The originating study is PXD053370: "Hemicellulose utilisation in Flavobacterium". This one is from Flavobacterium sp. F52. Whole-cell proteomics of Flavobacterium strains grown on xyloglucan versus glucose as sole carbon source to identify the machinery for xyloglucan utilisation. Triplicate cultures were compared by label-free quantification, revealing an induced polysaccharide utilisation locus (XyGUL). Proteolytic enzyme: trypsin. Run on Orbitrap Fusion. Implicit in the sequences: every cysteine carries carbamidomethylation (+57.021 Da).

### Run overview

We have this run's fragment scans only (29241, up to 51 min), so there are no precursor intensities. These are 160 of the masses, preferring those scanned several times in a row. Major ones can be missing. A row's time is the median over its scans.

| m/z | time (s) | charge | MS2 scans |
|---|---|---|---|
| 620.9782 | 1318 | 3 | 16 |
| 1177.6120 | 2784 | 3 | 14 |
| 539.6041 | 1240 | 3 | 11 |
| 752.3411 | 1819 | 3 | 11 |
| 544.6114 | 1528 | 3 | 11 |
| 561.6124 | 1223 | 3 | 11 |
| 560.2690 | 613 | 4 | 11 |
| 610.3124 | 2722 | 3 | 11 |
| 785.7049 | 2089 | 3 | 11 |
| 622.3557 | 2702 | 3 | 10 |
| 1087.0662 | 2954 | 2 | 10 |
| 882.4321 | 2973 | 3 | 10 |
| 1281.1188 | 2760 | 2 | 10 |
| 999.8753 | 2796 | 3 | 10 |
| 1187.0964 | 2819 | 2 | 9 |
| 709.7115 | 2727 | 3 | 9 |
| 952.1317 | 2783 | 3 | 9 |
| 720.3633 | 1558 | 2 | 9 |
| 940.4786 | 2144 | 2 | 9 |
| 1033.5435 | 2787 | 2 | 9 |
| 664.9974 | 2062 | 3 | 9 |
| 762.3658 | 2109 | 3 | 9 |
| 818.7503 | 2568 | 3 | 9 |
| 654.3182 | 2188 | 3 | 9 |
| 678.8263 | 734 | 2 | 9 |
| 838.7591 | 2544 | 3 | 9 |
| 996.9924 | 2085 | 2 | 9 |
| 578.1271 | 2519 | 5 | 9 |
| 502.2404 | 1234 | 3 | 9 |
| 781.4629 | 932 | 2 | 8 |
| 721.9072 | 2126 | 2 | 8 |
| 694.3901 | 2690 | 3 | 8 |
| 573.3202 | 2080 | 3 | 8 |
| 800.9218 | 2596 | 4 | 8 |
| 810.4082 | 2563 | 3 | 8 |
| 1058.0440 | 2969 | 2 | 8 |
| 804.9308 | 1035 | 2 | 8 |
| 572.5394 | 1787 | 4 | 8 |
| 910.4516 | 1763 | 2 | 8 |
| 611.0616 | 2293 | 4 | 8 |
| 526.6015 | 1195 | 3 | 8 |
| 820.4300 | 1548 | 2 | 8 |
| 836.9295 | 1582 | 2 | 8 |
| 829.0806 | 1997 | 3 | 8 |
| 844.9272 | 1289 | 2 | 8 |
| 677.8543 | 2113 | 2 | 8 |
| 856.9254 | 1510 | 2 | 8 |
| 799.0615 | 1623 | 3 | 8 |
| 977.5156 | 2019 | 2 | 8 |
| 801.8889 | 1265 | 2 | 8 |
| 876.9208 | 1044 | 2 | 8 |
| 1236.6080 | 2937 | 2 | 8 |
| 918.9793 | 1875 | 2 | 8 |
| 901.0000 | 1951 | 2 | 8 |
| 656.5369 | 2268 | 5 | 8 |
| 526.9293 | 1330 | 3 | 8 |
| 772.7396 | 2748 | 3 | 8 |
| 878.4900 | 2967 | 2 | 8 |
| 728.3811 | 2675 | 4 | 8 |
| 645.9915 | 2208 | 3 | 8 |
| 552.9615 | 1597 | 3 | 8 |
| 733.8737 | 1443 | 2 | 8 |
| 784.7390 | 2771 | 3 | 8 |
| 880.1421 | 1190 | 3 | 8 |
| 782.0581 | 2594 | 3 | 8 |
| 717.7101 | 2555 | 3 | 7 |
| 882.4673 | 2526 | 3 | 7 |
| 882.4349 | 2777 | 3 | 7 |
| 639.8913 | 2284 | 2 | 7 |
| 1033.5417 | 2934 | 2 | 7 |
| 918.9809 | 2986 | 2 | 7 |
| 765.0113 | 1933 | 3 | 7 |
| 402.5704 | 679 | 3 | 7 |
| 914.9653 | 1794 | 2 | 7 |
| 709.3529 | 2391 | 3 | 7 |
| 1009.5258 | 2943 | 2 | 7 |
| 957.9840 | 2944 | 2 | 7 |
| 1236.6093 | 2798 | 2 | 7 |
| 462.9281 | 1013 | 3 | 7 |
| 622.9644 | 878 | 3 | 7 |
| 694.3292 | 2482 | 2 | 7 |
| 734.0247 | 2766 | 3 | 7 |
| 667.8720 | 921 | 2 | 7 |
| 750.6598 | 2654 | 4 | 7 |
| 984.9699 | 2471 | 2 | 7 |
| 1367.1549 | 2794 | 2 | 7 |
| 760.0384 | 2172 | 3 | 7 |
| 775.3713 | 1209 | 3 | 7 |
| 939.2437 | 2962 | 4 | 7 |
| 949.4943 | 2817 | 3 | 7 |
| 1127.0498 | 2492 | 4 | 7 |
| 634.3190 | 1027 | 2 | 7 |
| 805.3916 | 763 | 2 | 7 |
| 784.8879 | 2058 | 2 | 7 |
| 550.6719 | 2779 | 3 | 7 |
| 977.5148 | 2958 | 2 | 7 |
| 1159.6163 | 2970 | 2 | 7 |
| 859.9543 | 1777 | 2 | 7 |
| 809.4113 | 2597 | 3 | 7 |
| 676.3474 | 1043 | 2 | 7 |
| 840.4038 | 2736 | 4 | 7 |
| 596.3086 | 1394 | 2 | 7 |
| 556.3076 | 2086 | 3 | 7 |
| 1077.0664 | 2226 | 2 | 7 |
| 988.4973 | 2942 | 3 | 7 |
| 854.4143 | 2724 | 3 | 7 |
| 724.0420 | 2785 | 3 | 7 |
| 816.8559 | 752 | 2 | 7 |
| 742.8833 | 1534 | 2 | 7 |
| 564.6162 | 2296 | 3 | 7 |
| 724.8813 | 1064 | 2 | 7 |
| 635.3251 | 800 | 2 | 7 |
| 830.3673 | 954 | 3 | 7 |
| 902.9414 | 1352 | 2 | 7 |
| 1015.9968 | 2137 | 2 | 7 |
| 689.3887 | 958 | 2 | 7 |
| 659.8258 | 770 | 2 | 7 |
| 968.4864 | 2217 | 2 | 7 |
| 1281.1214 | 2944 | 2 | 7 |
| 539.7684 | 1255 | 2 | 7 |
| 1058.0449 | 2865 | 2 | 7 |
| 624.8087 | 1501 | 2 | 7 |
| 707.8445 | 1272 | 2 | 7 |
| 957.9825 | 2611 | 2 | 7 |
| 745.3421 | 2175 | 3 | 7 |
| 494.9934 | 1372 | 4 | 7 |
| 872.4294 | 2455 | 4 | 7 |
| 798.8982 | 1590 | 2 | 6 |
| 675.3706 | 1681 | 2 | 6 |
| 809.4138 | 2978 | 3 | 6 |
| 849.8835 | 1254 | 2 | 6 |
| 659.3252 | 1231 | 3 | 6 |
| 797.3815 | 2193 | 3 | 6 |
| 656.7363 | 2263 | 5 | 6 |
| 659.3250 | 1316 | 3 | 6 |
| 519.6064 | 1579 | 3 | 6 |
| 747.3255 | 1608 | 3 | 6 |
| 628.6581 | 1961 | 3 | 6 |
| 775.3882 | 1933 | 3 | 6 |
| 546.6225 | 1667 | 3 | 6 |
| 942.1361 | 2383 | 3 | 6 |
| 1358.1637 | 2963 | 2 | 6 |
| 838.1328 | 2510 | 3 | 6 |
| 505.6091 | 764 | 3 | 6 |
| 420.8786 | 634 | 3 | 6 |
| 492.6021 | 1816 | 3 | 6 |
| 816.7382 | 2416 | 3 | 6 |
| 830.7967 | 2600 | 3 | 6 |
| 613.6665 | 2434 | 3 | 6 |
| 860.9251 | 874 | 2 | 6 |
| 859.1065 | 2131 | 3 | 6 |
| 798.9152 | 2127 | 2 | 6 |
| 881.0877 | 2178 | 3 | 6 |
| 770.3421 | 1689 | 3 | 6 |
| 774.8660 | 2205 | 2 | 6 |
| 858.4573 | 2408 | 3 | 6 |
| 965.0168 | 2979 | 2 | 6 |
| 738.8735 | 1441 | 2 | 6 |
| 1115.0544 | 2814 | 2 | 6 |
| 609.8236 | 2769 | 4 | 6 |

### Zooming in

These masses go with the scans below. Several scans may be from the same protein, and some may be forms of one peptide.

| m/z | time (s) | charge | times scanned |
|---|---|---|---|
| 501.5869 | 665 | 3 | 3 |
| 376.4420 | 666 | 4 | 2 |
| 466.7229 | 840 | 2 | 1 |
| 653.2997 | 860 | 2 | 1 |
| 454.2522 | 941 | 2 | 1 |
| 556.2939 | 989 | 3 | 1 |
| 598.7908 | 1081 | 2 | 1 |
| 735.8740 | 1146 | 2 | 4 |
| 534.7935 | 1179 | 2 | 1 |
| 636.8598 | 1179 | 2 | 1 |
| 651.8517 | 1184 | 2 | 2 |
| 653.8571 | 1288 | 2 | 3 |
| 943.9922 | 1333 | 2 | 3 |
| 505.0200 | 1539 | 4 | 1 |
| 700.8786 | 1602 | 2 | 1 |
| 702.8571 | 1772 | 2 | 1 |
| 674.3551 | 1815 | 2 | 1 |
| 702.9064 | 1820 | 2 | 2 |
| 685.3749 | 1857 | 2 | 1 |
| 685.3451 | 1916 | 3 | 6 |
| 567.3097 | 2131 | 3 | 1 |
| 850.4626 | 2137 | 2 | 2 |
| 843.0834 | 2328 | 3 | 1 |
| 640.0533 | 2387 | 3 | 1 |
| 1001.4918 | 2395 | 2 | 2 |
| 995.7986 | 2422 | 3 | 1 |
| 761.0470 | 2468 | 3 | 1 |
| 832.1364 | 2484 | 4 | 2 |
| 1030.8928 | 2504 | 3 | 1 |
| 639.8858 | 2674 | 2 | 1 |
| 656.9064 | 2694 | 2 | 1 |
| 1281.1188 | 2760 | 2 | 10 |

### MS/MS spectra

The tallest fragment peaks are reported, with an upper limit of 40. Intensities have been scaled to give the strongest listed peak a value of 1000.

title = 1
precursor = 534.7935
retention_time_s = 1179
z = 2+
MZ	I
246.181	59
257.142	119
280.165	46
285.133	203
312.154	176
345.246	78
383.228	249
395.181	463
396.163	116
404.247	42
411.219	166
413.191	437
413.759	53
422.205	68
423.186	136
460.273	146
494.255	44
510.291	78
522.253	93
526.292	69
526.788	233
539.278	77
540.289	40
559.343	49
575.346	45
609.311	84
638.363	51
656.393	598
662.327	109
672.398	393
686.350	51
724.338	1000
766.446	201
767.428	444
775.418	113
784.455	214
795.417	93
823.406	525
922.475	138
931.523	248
Interpreted peaks:
- y(2)+, 246.18
- y(3)+, 345.25
- y(4)+, 460.27
- y(5)+, 559.34
- y(6)+, 656.39
- y(7)+, 784.46
- y(8)+, 931.52
- b(2)+, 285.13
- b(3)+, 413.19
- b(5)+, 609.31
- b(6)+, 724.34
- b(7)+, 823.41
- b(8)+, 922.48
- y(7)-H2O+, 766.45
- y(7)-NH3+, 767.43
- b(3)-H2O+, 395.18
- b(3)-NH3+, 396.16
- a(2)+, 257.14
- int PVD, 312.15
- int PVDV, 411.22
- int PVDVV, 510.29
Ranking:
- HFQPVDVVK	near certain

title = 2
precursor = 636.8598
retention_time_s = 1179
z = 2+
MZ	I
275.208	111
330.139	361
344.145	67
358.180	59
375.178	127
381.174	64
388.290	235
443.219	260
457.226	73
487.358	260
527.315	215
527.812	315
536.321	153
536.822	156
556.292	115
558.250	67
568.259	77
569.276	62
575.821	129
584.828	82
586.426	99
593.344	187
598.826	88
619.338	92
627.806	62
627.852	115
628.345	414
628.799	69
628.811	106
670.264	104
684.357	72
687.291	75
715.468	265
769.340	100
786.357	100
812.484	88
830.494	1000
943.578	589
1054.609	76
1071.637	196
Interpreted peaks:
- y(2)+, 275.21
- y(3)+, 388.29
- y(4)+, 487.36
- y(5)+, 586.43
- y(6)+, 715.47
- y(7)+, 830.49
- y(8)+, 943.58
- y(9)+, 1071.64
- y(9)++, 536.32
- y(10)++, 593.34
- b(3)+, 330.14
- b(4)+, 443.22
- b(5)+, 558.25
- b(6)+, 687.29
- b(7)+, 786.36
- y(7)-H2O+, 812.48
- y(9)-NH3+, 1054.61
- y(9)-H2O++, 527.32
- y(9)-NH3++, 527.81
- y(10)-NH3++, 584.83
- b(6)-NH3+, 670.26
- prec-H2O++, 627.85
- prec-NH3++, 628.35
- int DEV, 344.15
- int LDEV, 457.23
- y(9)++ iso1, 536.82
Ranking:
- SNQLDEVVIKK	near certain

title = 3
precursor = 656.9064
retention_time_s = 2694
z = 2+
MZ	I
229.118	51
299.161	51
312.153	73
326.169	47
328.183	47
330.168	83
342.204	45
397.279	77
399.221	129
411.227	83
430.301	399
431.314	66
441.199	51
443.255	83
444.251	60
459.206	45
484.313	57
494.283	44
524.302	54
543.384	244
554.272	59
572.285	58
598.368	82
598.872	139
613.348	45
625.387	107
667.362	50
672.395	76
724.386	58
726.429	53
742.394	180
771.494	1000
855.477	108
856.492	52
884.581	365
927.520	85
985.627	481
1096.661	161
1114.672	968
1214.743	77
Interpreted peaks:
- y(4)+, 430.30
- y(5)+, 543.38
- y(7)+, 771.49
- y(8)+, 884.58
- y(9)+, 985.63
- y(10)+, 1114.67
- b(3)+, 328.18
- y(9)-H2O++, 484.31
- y(10)-H2O+, 1096.66
- y(11)-H2O++, 598.37
- b(4)-H2O+, 411.23
- b(5)-H2O+, 524.30
- int VE, 229.12
- int VET-H2O, 312.15
- int VET, 330.17
- int LDL, 342.20
- int LLGL, 397.28
- int DLLG, 399.22
- int ETLD, 459.21
Ranking:
- VVETLDLLGLLK	near certain

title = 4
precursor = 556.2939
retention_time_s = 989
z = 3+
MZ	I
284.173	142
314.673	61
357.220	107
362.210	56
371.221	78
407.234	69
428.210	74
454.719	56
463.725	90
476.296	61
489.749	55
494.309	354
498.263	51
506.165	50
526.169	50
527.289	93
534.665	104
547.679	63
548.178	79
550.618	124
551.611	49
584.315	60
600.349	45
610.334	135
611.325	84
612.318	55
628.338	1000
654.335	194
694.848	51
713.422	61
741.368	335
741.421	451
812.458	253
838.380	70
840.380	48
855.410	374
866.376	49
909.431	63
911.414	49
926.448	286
Interpreted peaks:
- y(2)+, 284.17
- y(4)+, 494.31
- y(5)+, 654.34
- y(6)+, 741.37
- y(7)+, 855.41
- y(7)++, 428.21
- y(8)+, 926.45
- y(8)++, 463.73
- b(4)+, 527.29
- b(5)+, 628.34
- b(5)++, 314.67
- b(6)+, 741.42
- b(7)+, 812.46
- y(4)-H2O+, 476.30
- y(7)-NH3+, 838.38
- y(8)-H2O++, 454.72
- b(5)-H2O+, 610.33
- b(6)-H2O++, 362.21
- b(9)-H2O++, 498.26
- a(6)+, 713.42
- prec-NH3+++, 550.62
Ranking:
- QRLETIANSCPIHK	near certain

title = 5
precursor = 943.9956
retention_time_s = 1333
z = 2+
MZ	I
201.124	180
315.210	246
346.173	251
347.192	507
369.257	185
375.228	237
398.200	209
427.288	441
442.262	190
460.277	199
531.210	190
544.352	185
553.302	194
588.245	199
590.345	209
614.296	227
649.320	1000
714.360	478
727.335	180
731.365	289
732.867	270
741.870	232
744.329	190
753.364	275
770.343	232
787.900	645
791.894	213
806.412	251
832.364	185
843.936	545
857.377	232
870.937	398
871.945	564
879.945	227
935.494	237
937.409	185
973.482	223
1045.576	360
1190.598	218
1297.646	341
Interpreted peaks:
- y(3)+, 347.19
- y(4)+, 460.28
- y(11)+, 1297.65
- y(11)++, 649.32
- y(14)++, 843.94
- b(2)+, 201.12
- b(4)+, 427.29
- b(5)+, 590.35
- b(12)++, 714.36
- b(14)++, 806.41
- b(15)++, 870.94
- y(4)-H2O+, 442.26
- prec-NH3++, 935.49
Ranking:
- SIILYHDEAQKEIAEK	very likely

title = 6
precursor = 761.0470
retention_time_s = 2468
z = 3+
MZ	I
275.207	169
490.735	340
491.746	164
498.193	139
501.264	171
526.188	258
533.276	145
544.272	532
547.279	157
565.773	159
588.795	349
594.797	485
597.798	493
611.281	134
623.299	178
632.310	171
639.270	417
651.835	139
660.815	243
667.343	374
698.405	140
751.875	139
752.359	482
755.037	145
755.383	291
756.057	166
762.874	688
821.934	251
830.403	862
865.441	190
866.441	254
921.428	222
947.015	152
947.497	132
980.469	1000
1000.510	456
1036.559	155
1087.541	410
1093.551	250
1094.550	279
Interpreted peaks:
- y(2)+, 275.21
- y(5)+, 667.34
- y(6)+, 830.40
- y(8)+, 1000.51
- y(9)+, 1087.54
- y(9)++, 544.27
- y(10)++, 594.80
- y(14)++, 821.93
- y(16)++, 947.02
- b(5)+, 526.19
- b(6)+, 639.27
- b(7)+, 752.36
- b(8)+, 865.44
- b(9)+, 980.47
- b(9)++, 490.74
- b(10)+, 1093.55
- b(10)++, 547.28
- b(11)++, 597.80
- b(11)-H2O++, 588.80
- b(12)-H2O++, 632.31
- a(5)+, 498.19
- a(6)+, 611.28
- prec-H2O+++, 755.04
- b(10)+ iso1, 1094.55
Ranking:
- SDDAHIILDLTSGIYNYDKK	near certain

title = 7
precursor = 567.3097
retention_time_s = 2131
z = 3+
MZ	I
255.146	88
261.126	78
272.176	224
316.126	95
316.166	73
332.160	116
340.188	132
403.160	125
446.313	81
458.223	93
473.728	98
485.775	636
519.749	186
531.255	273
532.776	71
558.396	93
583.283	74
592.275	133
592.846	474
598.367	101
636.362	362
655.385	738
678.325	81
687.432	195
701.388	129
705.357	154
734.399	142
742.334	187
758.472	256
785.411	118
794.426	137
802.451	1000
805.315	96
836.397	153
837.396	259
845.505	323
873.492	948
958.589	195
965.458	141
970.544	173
Interpreted peaks:
- y(5)+, 558.40
- y(6)+, 687.43
- y(7)+, 758.47
- y(8)+, 845.51
- y(9)+, 958.59
- y(11)++, 592.85
- y(12)++, 636.36
- b(6)+, 742.33
- y(14)-NH3++, 785.41
- a(2)+, 272.18
- int PEL, 340.19
- int WES, 403.16
Ranking:
- IWESPELSAELGLKK	likely
- IWESPELSAEIGLKK	long shot
Apparently also in the isolation window: YPAFGNLVPR (2+, m/z 567.31): b(3)+ 332.16, y(5)+ 598.37, y(6)+ 655.39, y(7)+ 802.45, y(8)+ 873.49, y(9)+ 970.54

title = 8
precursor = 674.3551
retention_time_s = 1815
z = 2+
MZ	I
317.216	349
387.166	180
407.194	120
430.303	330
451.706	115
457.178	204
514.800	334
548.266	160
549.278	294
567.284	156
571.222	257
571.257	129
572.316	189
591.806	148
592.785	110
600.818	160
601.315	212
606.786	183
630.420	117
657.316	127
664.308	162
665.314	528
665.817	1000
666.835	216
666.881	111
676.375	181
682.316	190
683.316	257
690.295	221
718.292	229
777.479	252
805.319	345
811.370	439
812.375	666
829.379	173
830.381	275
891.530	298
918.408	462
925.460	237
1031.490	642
Interpreted peaks:
- y(3)+, 317.22
- y(4)+, 430.30
- y(6)+, 630.42
- y(7)+, 777.48
- y(8)+, 891.53
- y(9)++, 514.80
- y(10)++, 572.32
- y(11)++, 600.82
- b(4)+, 457.18
- b(5)+, 571.22
- b(6)+, 718.29
- b(7)+, 805.32
- b(8)+, 918.41
- b(9)+, 1031.49
- b(11)++, 601.32
- y(11)-H2O++, 591.81
- b(11)-NH3++, 592.79
- a(6)+, 690.30
Ranking:
- FGDHNFSILIGK	near certain

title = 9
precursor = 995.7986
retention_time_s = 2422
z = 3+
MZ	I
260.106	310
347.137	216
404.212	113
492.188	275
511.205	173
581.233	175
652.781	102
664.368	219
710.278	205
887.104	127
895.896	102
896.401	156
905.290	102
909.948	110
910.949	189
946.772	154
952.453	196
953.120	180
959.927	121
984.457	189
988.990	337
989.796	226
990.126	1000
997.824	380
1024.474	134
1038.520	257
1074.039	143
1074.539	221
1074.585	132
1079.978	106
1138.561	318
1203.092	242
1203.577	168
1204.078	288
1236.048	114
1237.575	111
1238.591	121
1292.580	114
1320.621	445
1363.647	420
Interpreted peaks:
- y(3)+, 404.21
- y(5)+, 664.37
- y(14)++, 909.95
- y(16)++, 988.99
- y(17)++, 1038.52
- y(18)++, 1074.04
- y(19)++, 1138.56
- y(20)++, 1203.09
- y(21)++, 1238.59
- y(23)++, 1363.65
- b(2)+, 260.11
- b(3)+, 347.14
- b(5)+, 581.23
- b(6)+, 710.28
- b(12)++, 652.78
- b(16)++, 895.90
- b(17)++, 959.93
- b(4)-H2O+, 492.19
- prec-H2O+++, 989.80
- prec-NH3+++, 990.13
- int HMQN, 511.21
- b(16)++ iso1, 896.40
- y(18)++ iso1, 1074.54
Ranking:
- MQSYAEEAVSAHMQNLQQQFFIEQK	near certain

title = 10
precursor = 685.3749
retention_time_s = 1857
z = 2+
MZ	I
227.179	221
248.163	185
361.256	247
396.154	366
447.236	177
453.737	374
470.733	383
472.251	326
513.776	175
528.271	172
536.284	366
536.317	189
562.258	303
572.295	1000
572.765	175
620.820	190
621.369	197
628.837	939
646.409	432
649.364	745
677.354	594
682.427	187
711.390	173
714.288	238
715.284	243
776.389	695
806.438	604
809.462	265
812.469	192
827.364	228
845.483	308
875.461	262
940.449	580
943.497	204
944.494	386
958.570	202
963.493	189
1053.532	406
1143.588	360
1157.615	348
Interpreted peaks:
- y(7)+, 806.44
- y(8)+, 943.50
- y(8)++, 472.25
- y(10)+, 1143.59
- y(10)++, 572.30
- y(11)++, 628.84
- b(2)+, 227.18
- b(6)+, 711.39
- b(8)+, 940.45
- b(8)++, 470.73
- b(9)+, 1053.53
- y(9)-NH3++, 528.27
Ranking:
- ILAEHFNDLIGK	near certain

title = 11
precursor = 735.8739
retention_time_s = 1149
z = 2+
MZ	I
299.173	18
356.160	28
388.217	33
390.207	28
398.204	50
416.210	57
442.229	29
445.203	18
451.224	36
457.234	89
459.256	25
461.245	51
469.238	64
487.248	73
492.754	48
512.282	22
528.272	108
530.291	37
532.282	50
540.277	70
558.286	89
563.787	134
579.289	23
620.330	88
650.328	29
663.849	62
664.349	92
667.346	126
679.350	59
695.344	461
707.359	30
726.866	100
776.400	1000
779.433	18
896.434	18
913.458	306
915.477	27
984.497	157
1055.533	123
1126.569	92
Interpreted peaks:
- y(4)+, 390.21
- y(5)+, 461.25
- y(6)+, 532.28
- y(7)+, 679.35
- y(8)+, 776.40
- y(9)+, 913.46
- y(9)++, 457.23
- y(10)+, 984.50
- y(10)++, 492.75
- y(11)+, 1055.53
- y(11)++, 528.27
- y(12)+, 1126.57
- y(12)++, 563.79
- y(13)++, 620.33
- y(14)++, 663.85
- y(15)++, 707.36
- b(5)+, 416.21
- b(6)+, 487.25
- b(7)+, 558.29
- b(8)+, 695.34
- y(9)-NH3+, 896.43
- b(5)-H2O+, 398.20
- b(6)-H2O+, 469.24
- b(7)-H2O+, 540.28
- a(5)+, 388.22
- a(6)+, 459.26
- a(7)+, 530.29
- a(8)+, 667.35
- prec-H2O++, 726.87
- y(14)++ iso1, 664.35
Ranking:
- GSSLAAAHPFAATGGR	near certain

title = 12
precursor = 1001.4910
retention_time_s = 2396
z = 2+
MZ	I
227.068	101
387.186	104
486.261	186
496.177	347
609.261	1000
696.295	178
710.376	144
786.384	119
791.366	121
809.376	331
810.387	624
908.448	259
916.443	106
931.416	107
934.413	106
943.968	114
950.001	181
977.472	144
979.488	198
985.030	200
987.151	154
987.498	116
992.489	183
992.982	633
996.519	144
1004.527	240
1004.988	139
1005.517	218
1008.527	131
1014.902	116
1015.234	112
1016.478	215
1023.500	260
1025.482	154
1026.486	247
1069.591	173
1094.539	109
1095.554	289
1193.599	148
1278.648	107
Interpreted peaks:
- y(7)+, 810.39
- y(9)+, 1023.50
- y(10)+, 1094.54
- y(11)+, 1193.60
- y(17)++, 943.97
- b(4)+, 496.18
- b(5)+, 609.26
- b(6)+, 696.30
- b(7)+, 809.38
- b(8)+, 908.45
- b(9)+, 979.49
- b(7)-H2O+, 791.37
- prec-H2O++, 992.49
- prec-NH3++, 992.98
Ranking:
- DHDQISIVANVGNFSMVR	very likely

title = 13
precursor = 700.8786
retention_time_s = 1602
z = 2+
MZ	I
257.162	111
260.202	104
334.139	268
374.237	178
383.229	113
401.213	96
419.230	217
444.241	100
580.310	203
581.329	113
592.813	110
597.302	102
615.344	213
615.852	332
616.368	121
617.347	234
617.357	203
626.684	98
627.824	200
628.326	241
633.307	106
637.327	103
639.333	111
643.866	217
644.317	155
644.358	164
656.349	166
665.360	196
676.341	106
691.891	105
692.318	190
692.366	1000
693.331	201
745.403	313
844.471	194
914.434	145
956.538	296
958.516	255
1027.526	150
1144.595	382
Interpreted peaks:
- y(3)+, 374.24
- y(5)+, 616.37
- y(6)+, 745.40
- y(7)+, 844.47
- y(8)+, 958.52
- y(9)+, 1144.60
- b(2)+, 257.16
- b(5)+, 656.35
- b(7)+, 914.43
- b(8)+, 1027.53
- b(10)++, 627.82
- y(10)-NH3++, 628.33
- b(5)-NH3+, 639.33
- prec-NH3++, 692.37
Ranking:
- KQWNVEEINIK	near certain

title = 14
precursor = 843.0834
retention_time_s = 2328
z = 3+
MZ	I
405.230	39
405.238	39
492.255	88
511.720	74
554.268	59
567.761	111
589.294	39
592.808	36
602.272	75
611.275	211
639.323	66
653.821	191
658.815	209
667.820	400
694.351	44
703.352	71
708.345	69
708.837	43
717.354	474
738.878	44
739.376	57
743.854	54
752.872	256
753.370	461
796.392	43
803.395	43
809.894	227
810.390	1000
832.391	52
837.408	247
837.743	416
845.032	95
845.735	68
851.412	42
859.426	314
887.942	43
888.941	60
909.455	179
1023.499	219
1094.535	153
Compared with scan 12, this peptide measures about 525.26 Da heavier. The peaks in common include scan 12's y(7)+, y(9)+ and y(10)+.
Interpreted peaks:
- y(3)+, 405.23
- y(4)+, 492.26
- y(5)+, 639.32
- y(6)+, 753.37
- y(7)+, 810.39
- y(8)+, 909.46
- y(9)+, 1023.50
- y(10)+, 1094.54
- b(9)++, 567.76
- b(10)++, 611.28
- b(11)++, 667.82
- b(12)++, 717.35
- b(13)++, 752.87
- b(14)++, 809.89
- b(15)++, 859.43
- b(16)++, 887.94
- b(10)-H2O++, 602.27
- b(11)-H2O++, 658.82
- b(12)-H2O++, 708.35
- b(12)-NH3++, 708.84
- prec-NH3+++, 837.41
- prec-NH3+++ iso1, 837.74
Ranking:
- SYFKDHDQISIVANVGNFSMVR	near certain

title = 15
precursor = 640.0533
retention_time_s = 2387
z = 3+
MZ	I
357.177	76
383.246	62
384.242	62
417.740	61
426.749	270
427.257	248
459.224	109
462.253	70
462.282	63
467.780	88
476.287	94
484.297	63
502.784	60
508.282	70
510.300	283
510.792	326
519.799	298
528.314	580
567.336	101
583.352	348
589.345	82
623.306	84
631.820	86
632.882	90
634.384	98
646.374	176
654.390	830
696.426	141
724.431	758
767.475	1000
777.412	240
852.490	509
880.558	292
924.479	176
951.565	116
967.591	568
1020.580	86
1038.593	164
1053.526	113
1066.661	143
Interpreted peaks:
- y(5)+, 583.35
- y(6)+, 654.39
- y(7)+, 767.48
- y(7)++, 384.24
- y(8)+, 880.56
- y(9)+, 967.59
- y(9)++, 484.30
- y(10)+, 1066.66
- b(5)+, 528.31
- b(7)+, 724.43
- b(8)+, 852.49
- b(8)++, 426.75
- b(9)+, 951.57
- b(9)++, 476.29
- b(10)+, 1038.59
- b(10)++, 519.80
- b(12)++, 632.88
- y(11)-NH3++, 589.35
- b(5)-H2O+, 510.30
- b(8)-H2O++, 417.74
- b(10)-H2O+, 1020.58
- b(10)-H2O++, 510.79
- b(11)-H2O++, 567.34
- prec-NH3+++, 634.38
Ranking:
- KQGLTPVQVSILASIVHK	near certain

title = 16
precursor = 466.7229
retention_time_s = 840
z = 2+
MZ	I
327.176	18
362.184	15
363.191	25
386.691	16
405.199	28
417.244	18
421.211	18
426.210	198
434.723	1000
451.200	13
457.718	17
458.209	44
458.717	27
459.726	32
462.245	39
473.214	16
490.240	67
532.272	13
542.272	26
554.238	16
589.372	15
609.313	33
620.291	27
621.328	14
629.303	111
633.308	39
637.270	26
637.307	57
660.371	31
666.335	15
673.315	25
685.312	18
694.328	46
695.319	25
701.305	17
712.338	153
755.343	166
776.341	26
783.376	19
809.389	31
Interpreted peaks:
- y(4)+, 542.27
- y(5)+, 629.30
- y(6)+, 776.34
- b(4)+, 554.24
- b(5)+, 701.31
- y(3)-NH3+, 362.18
- y(6)-CH4SO+, 712.34
- b(3)-CH4SO+, 327.18
- b(4)-CH4SO+, 490.24
- b(5)-CH4SO+, 637.31
- b(6)-CH4SO+, 694.33
- a(5)+, 673.32
- prec-CH4SO++, 434.72
- prec-H2O++, 457.72
- prec-NH3++, 458.21
Ranking:
- RM[Oxidation]SYFGR	very likely

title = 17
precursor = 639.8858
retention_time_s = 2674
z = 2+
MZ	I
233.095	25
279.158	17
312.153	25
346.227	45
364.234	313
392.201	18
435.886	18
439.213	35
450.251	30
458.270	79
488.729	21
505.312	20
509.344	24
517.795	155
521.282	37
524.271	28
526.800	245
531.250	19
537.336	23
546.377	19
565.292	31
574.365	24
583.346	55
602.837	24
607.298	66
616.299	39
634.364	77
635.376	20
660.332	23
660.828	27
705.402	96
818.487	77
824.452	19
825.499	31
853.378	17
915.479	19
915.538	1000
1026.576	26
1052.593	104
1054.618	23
Interpreted peaks:
- y(4)+, 450.25
- y(5)+, 521.28
- y(6)+, 634.36
- y(7)+, 705.40
- y(8)+, 818.49
- y(9)+, 915.54
- y(9)++, 458.27
- y(10)+, 1052.59
- y(10)++, 526.80
- y(11)++, 583.35
- b(3)+, 364.23
- b(5)+, 574.37
- b(3)-H2O+, 346.23
- a(5)+, 546.38
- int PLAIAA, 537.34
Ranking:
- LLHPLAIAAFGR	near certain

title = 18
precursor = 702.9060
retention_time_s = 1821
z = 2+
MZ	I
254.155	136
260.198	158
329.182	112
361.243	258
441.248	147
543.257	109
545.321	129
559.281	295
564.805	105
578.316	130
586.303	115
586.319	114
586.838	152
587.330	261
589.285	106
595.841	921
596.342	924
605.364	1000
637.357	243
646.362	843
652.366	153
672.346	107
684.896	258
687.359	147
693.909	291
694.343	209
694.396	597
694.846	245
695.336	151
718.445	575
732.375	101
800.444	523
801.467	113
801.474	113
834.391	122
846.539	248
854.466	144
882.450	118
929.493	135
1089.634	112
Interpreted peaks:
- y(2)+, 260.20
- y(3)+, 361.24
- y(5)+, 605.36
- y(6)+, 718.45
- y(7)+, 846.54
- y(9)+, 1089.63
- y(9)++, 545.32
- y(10)++, 595.84
- y(11)++, 646.36
- b(5)+, 559.28
- b(6)+, 687.36
- b(7)+, 800.44
- y(10)-H2O++, 586.84
- y(10)-NH3++, 587.33
- y(11)-H2O++, 637.36
- b(10)-NH3++, 564.81
- prec-H2O++, 693.91
- prec-NH3++, 694.40
- y(10)++ iso1, 596.34
Ranking:
- LTTNEKLPFTLK	near certain

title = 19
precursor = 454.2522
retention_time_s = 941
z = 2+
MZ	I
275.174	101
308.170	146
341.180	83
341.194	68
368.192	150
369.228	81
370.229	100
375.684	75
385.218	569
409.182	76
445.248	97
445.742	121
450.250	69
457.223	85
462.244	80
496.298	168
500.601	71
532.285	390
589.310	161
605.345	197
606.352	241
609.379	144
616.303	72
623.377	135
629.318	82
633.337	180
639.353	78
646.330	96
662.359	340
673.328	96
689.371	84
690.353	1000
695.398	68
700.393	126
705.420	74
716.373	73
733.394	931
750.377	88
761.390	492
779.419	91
Interpreted peaks:
- y(3)+, 275.17
- b(3)+, 385.22
- b(4)+, 532.29
- b(5)+, 633.34
- b(6)+, 690.35
- b(7)+, 761.39
- b(3)-NH3+, 368.19
- b(5)-NH3+, 616.30
- b(6)-NH3+, 673.33
- a(6)+, 662.36
- a(7)+, 733.39
- prec-H2O++, 445.25
- prec-NH3++, 445.74
Ranking:
- RLDFTGAK	very likely

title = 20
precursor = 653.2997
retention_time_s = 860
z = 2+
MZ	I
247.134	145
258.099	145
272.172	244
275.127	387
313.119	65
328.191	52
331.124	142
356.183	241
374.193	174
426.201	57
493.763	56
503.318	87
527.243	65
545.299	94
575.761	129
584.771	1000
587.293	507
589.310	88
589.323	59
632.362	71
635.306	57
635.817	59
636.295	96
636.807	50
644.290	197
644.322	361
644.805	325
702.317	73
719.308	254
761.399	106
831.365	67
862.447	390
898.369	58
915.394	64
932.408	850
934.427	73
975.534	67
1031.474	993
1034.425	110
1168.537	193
Interpreted peaks:
- y(2)+, 272.17
- y(4)+, 587.29
- y(5)+, 702.32
- y(6)+, 831.37
- y(7)+, 932.41
- y(8)+, 1031.47
- y(9)+, 1168.54
- y(9)++, 584.77
- b(2)+, 275.13
- b(3)+, 374.19
- b(6)+, 719.31
- b(8)+, 1034.43
- y(7)-NH3+, 915.39
- y(9)-H2O++, 575.76
- b(3)-H2O+, 356.18
- a(2)+, 247.13
- prec-H2O++, 644.29
Ranking:
- HHVTEDWEPR	near certain
Apparently also in the isolation window: ESNLTEEDLKK (2+, m/z 653.33): b(3)+ 331.12, y(4)+ 503.32, y(5)+ 632.36, y(6)+ 761.40, y(7)+ 862.45, y(8)+ 975.53

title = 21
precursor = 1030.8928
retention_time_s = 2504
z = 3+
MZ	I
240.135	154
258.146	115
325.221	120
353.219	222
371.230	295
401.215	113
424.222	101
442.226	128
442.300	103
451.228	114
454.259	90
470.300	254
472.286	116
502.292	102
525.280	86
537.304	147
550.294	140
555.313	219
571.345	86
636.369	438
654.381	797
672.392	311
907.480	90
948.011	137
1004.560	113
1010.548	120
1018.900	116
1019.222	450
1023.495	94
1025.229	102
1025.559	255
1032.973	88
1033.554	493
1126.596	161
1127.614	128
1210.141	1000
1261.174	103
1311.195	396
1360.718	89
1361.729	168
Interpreted peaks:
- y(3)+, 401.22
- y(19)++, 948.01
- y(20)++, 1004.56
- y(24)++, 1210.14
- y(26)++, 1311.20
- y(27)++, 1360.72
- b(3)+, 258.15
- b(4)+, 371.23
- b(5)+, 470.30
- b(6)+, 571.35
- b(7)+, 672.39
- b(3)-H2O+, 240.14
- b(4)-H2O+, 353.22
- b(7)-H2O+, 654.38
- a(5)+, 442.30
- prec-NH3+++, 1025.23
- int PAWGI, 525.28
- prec-NH3+++ iso1, 1025.56
Ranking:
- VASIVTTPAWGIGNAAGILTGQNLGAQKPER	very likely

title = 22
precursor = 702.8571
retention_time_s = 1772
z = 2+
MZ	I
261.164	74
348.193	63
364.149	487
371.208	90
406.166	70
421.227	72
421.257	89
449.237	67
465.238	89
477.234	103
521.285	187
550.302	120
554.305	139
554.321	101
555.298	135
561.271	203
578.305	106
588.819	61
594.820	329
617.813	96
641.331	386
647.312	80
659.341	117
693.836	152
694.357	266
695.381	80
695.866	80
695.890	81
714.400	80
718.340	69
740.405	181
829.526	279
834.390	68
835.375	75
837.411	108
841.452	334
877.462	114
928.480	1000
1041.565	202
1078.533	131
Interpreted peaks:
- y(4)+, 554.31
- y(5)+, 641.33
- y(6)+, 740.41
- y(7)+, 841.45
- y(7)++, 421.23
- y(8)+, 928.48
- y(9)+, 1041.57
- y(9)++, 521.29
- y(10)++, 594.82
- y(11)++, 659.34
- b(3)+, 364.15
- b(4)+, 477.23
- b(6)-H2O+, 647.31
- a(4)+, 449.24
- int FLS, 348.19
Ranking:
- SEFLSTVSHELR	near certain

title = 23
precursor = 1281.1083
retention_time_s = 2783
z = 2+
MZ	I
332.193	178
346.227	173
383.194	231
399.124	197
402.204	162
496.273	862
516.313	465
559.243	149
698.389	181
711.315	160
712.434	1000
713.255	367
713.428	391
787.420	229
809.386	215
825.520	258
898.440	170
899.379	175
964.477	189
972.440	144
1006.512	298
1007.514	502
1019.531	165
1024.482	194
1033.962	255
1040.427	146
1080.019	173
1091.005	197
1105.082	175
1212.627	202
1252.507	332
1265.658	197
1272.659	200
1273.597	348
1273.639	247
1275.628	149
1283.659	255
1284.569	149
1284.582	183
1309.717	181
Interpreted peaks:
- y(11)+, 1252.51
- b(11)+, 1309.72
Ranking:
- IIELWDLGQQIPNETVNEN[Deamidated]GMF	toss-up
- IIELWDLGQQIPN[Deamidated]ETVNENGMF	long shot
- IIELWDLGQQIPNETVN[Deamidated]ENGMF	long shot

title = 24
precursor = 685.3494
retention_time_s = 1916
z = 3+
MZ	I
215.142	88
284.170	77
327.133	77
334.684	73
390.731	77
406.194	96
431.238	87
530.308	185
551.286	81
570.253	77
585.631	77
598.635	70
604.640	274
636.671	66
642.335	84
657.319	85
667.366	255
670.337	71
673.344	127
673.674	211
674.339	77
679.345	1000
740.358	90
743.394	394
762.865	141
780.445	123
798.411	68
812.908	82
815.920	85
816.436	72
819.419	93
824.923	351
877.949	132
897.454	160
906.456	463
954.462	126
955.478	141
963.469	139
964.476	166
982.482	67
Interpreted peaks:
- y(2)+, 284.17
- y(3)+, 431.24
- y(4)+, 530.31
- y(5)+, 667.37
- y(6)+, 780.45
- y(6)++, 390.73
- y(11)++, 679.35
- y(12)++, 743.39
- y(13)++, 824.92
- y(14)++, 906.46
- y(14)+++, 604.64
- y(15)+++, 642.34
- b(3)+, 406.19
- b(8)+, 982.48
- b(12)++, 762.87
- b(15)++, 954.46
- y(11)-H2O++, 670.34
- y(13)-H2O++, 815.92
- y(14)-H2O++, 897.45
- b(8)-H2O+, 964.48
- a(2)+, 215.14
- int YY, 327.13
- int YYKD, 570.25
Ranking:
- EIYYKDGLYELHVFHK	near certain

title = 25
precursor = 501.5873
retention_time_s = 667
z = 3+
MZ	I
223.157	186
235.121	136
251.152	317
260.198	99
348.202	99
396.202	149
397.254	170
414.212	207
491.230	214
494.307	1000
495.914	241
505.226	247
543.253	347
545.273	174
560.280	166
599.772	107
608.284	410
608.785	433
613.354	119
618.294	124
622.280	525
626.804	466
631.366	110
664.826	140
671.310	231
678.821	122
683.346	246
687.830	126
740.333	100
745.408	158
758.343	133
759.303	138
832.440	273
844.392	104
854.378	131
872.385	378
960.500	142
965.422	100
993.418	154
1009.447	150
Interpreted peaks:
- y(2)+, 260.20
- y(3)+, 397.25
- y(4)+, 494.31
- y(5)+, 631.37
- y(6)+, 745.41
- y(7)+, 832.44
- y(8)+, 960.50
- y(9)++, 545.27
- y(10)++, 626.80
- y(11)++, 683.35
- b(2)+, 251.15
- b(3)+, 414.21
- b(4)+, 543.25
- b(5)+, 671.31
- b(6)+, 758.34
- b(7)+, 872.39
- b(8)+, 1009.45
- b(8)++, 505.23
- b(10)++, 622.28
- b(11)++, 678.82
- y(10)-NH3++, 618.29
- b(3)-H2O+, 396.20
- b(6)-H2O+, 740.33
- b(7)-H2O+, 854.38
- a(2)+, 223.16
- a(7)+, 844.39
- prec-NH3+++, 495.91
- int PHI, 348.20
Ranking:
- HLYEQSNHPHIK	near certain

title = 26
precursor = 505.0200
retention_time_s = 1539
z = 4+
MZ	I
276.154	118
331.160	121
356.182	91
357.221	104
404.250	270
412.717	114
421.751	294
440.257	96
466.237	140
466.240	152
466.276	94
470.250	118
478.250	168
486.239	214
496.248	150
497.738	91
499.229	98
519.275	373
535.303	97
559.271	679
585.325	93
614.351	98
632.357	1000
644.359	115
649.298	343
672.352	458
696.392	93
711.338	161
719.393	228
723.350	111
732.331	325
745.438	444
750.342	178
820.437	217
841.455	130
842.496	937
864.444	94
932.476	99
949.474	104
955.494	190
Interpreted peaks:
- y(2)+, 276.15
- y(3)+, 404.25
- y(5)+, 632.36
- y(6)+, 719.39
- y(7)+, 820.44
- y(8)+, 949.47
- b(4)+, 466.28
- b(7)+, 841.46
- b(8)+, 955.49
- b(8)++, 478.25
- y(5)-H2O+, 614.35
- y(8)-H2O++, 466.24
- b(6)-NH3+, 711.34
- b(7)-NH3++, 412.72
- int HVFD, 499.23
Ranking:
- KTHVFDLNIETSDIKEK	near certain
Apparently also in the isolation window: SKDVELPLLDKEK (3+, m/z 505.28): b(3)+ 331.16, y(4)+ 519.28, b(5)+ 559.27, b(6)+ 672.35, y(6)+ 745.44, y(7)+ 842.50

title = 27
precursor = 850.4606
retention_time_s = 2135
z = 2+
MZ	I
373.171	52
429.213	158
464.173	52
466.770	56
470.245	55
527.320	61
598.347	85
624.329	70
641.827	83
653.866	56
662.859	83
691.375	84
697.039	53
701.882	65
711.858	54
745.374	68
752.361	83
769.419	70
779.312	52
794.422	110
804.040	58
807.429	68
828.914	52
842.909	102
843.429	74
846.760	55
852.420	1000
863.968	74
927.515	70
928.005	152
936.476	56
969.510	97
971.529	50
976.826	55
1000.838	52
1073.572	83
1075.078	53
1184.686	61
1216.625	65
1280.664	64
Interpreted peaks:
- y(11)+, 1184.69
- b(3)+, 429.21
Ranking:
- IWESPELSAELGLKK	toss-up
- IWESPELSAEIGLKK	long shot

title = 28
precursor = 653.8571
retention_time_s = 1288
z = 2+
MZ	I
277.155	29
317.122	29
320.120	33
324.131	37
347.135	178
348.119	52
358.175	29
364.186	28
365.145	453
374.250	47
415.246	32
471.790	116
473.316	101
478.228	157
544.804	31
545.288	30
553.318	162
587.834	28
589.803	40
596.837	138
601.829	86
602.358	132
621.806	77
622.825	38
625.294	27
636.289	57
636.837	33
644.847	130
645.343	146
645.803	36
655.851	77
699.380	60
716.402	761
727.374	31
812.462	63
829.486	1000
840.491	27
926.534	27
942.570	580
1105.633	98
Interpreted peaks:
- y(3)+, 374.25
- y(4)+, 473.32
- y(5)+, 602.36
- y(6)+, 716.40
- y(7)+, 829.49
- y(7)++, 415.25
- y(8)+, 942.57
- y(8)++, 471.79
- y(9)+, 1105.63
- y(9)++, 553.32
- y(10)++, 596.84
- b(3)+, 365.15
- b(4)+, 478.23
- y(6)-NH3+, 699.38
- y(7)-NH3+, 812.46
- y(9)-NH3++, 544.80
- y(10)-H2O++, 587.83
- b(3)-H2O+, 347.14
- b(3)-NH3+, 348.12
- prec-H2O++, 644.85
- prec-NH3++, 645.34
- int YI, 277.16
- int SYI, 364.19
Ranking:
- NSYIINEVAKR	near certain

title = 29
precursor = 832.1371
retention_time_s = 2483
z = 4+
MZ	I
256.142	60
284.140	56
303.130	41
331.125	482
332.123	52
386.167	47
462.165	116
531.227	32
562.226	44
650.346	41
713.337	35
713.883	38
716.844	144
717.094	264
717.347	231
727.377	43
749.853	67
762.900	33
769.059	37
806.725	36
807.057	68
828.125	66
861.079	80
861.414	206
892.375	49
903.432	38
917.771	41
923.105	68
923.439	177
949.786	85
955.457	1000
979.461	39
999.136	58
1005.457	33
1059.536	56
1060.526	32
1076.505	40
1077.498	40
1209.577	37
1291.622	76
Interpreted peaks:
- y(6)+, 650.35
- y(13)++, 713.34
- y(19)++, 1059.54
- y(22)++, 1209.58
- y(22)+++, 806.73
- y(23)+++, 861.08
- y(24)+++, 923.11
- y(25)+++, 955.46
- y(26)+++, 999.14
- b(3)+, 331.13
- b(4)+, 462.17
- a(3)+, 303.13
- int PW-CO, 256.14
- int PW, 284.14
- int PWYD, 562.23
- y(22)+++ iso1, 807.06
- y(23)+++ iso1, 861.41
- y(24)+++ iso1, 923.44
Ranking:
- SENMPWYDGQTVLEHLEGLHSHDVFEAGK	very likely

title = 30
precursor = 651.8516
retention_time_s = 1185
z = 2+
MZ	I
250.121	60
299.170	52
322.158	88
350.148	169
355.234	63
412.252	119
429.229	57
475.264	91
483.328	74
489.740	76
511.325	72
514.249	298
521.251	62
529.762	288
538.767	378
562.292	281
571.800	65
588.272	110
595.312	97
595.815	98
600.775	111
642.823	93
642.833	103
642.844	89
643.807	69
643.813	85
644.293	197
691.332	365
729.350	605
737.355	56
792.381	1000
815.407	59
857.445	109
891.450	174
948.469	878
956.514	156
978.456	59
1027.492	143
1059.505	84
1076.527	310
Interpreted peaks:
- y(5)+, 475.26
- y(6)+, 562.29
- y(7)+, 691.33
- y(8)+, 792.38
- y(9)+, 891.45
- y(10)+, 948.47
- y(11)+, 1076.53
- y(11)++, 538.77
- y(12)++, 595.31
- b(3)+, 355.23
- b(4)+, 412.25
- b(5)+, 511.33
- y(11)-NH3+, 1059.51
- y(11)-H2O++, 529.76
- a(5)+, 483.33
- prec-H2O++, 642.84
- int LQG, 299.17
- y(12)++ iso1, 595.82
Ranking:
- LLQGVTESGSGVR	near certain

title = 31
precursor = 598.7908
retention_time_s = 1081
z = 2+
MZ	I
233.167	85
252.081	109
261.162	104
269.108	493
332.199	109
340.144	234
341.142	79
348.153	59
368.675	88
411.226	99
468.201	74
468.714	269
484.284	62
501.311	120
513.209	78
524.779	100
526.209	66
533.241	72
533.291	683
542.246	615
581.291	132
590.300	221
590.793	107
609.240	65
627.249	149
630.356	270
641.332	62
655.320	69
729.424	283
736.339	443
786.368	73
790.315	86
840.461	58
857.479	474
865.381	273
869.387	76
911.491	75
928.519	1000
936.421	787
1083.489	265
Interpreted peaks:
- y(3)+, 411.23
- y(6)+, 736.34
- y(6)++, 368.68
- y(7)+, 865.38
- y(8)+, 936.42
- y(8)++, 468.71
- y(9)+, 1083.49
- y(9)++, 542.25
- b(2)+, 261.16
- b(3)+, 332.20
- b(6)+, 655.32
- b(7)+, 786.37
- y(9)-H2O++, 533.24
- b(8)-H2O+, 869.39
- a(2)+, 233.17
- int FAE, 348.15
Ranking:
- IFAEHGMTYK	near certain
Apparently also in the isolation window: MHAQVENVLR (2+, m/z 598.81): b(2)+ 269.11, b(3)+ 340.14, b(4)+ 468.20, y(4)+ 501.31, y(5)+ 630.36, y(6)+ 729.42, y(7)+ 857.48, y(8)+ 928.52

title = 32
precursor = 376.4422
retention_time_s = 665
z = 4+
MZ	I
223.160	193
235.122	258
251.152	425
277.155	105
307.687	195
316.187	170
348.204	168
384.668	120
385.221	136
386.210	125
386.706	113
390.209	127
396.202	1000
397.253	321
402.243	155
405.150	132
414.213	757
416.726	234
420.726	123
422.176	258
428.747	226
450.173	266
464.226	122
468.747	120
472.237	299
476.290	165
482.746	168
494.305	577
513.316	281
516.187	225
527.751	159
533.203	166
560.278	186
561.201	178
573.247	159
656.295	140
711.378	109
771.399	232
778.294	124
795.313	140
The same neutral mass as scan 25, in a different charge state and at about the same time. The peaks in common include that scan's b(2)+, b(3)+, y(3)+ and y(4)+.
Interpreted peaks:
- y(3)+, 397.25
- y(4)+, 494.31
- y(5)++, 316.19
- y(7)++, 416.73
- b(2)+, 251.15
- b(3)+, 414.21
- y(8)-NH3++, 472.24
- b(3)-H2O+, 396.20
- a(2)+, 223.16
- int LY, 277.16
- int PHI, 348.20
Ranking:
- HLYEQSNHPHIK	near certain

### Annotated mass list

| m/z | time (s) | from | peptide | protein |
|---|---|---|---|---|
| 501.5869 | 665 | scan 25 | HLYEQSNHPHIK | - |
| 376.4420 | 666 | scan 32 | HLYEQSNHPHIK | - |
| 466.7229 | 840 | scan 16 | RM[Oxidation]SYFGR | - |
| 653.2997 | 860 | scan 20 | HHVTEDWEPR | mrcA |
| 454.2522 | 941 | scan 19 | RLDFTGAK | - |
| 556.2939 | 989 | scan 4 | QRLETIANSCPIHK | OsmC family protein (A0A444VSV7) |
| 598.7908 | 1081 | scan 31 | IFAEHGMTYK | - |
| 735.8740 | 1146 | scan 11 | GSSLAAAHPFAATGGR | fadI |
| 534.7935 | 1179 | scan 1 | HFQPVDVVK | - |
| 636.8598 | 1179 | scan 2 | SNQLDEVVIKK | TonB-dependent Receptor Plug Domain (A0ABY0L751) |
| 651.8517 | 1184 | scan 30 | LLQGVTESGSGVR | mrcA |
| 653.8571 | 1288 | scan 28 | NSYIINEVAKR | - |
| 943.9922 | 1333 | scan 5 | SIILYHDEAQKEIAEK | - |
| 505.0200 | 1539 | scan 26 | KTHVFDLNIETSDIKEK | - |
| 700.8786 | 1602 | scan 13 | KQWNVEEINIK | OsmC family protein (A0A444VSV7) |
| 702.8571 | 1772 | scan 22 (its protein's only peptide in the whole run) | SEFLSTVSHELR | histidine kinase (A0ABY0M083) (rests on one peptide) |
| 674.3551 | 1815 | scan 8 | FGDHNFSILIGK | - |
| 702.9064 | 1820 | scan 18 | LTTNEKLPFTLK | - |
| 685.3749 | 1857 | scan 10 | ILAEHFNDLIGK | - |
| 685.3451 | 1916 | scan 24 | EIYYKDGLYELHVFHK | - |
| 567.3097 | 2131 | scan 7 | IWESPELSAELGLKK (I or L uncertain) | fadI |
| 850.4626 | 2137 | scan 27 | IWESPELSAELGLKK (only a guess) | fadI, if the peptide is right |
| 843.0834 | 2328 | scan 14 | SYFKDHDQISIVANVGNFSMVR | Transcriptional regulator (A0A1G5KC42) |
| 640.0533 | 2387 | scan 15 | KQGLTPVQVSILASIVHK | - |
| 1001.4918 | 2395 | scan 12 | DHDQISIVANVGNFSMVR | Transcriptional regulator (A0A1G5KC42) |
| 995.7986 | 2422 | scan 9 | MQSYAEEAVSAHMQNLQQQFFIEQK | - |
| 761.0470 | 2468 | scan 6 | SDDAHIILDLTSGIYNYDKK | - |
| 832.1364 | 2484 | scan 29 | SENMPWYDGQTVLEHLEGLHSHDVFEAGK | - |
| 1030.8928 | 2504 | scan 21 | VASIVTTPAWGIGNAAGILTGQNLGAQKPER | - |
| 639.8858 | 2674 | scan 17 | LLHPLAIAAFGR | - |
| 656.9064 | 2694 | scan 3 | VVETLDLLGLLK | - |
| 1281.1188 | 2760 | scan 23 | IIELWDLGQQIPNETVNEN[Deamidated]GMF (only a guess) | - |

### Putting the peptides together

- Scans 4 and 13: 2 peptides of OsmC family protein (NU08_4445, A0A444VSV7, Flavobacterium anhuiense). These scans cover residues 65-75 and 105-118 of its 131 residues.
- Scans 7 and 11: 2 peptides of 3-ketoacyl-CoA thiolase (fadI, A0AAC9D632, Flavobacterium anhuiense). These scans cover residues 347-361 and 375-390 of its 425 residues. Scan 27 may belong here too.
- Scans 12 and 14: 2 peptides of Transcriptional regulator (BB050_00821, A0A1G5KC42, Flavobacterium anhuiense). These scans cover residues 19-40 of its 209 residues.
- Scans 20 and 30: 2 peptides of Penicillin-binding protein 1A (mrcA, A0AAC9CZG2, Flavobacterium anhuiense). These scans cover residues 495-504 and 623-635 of its 766 residues.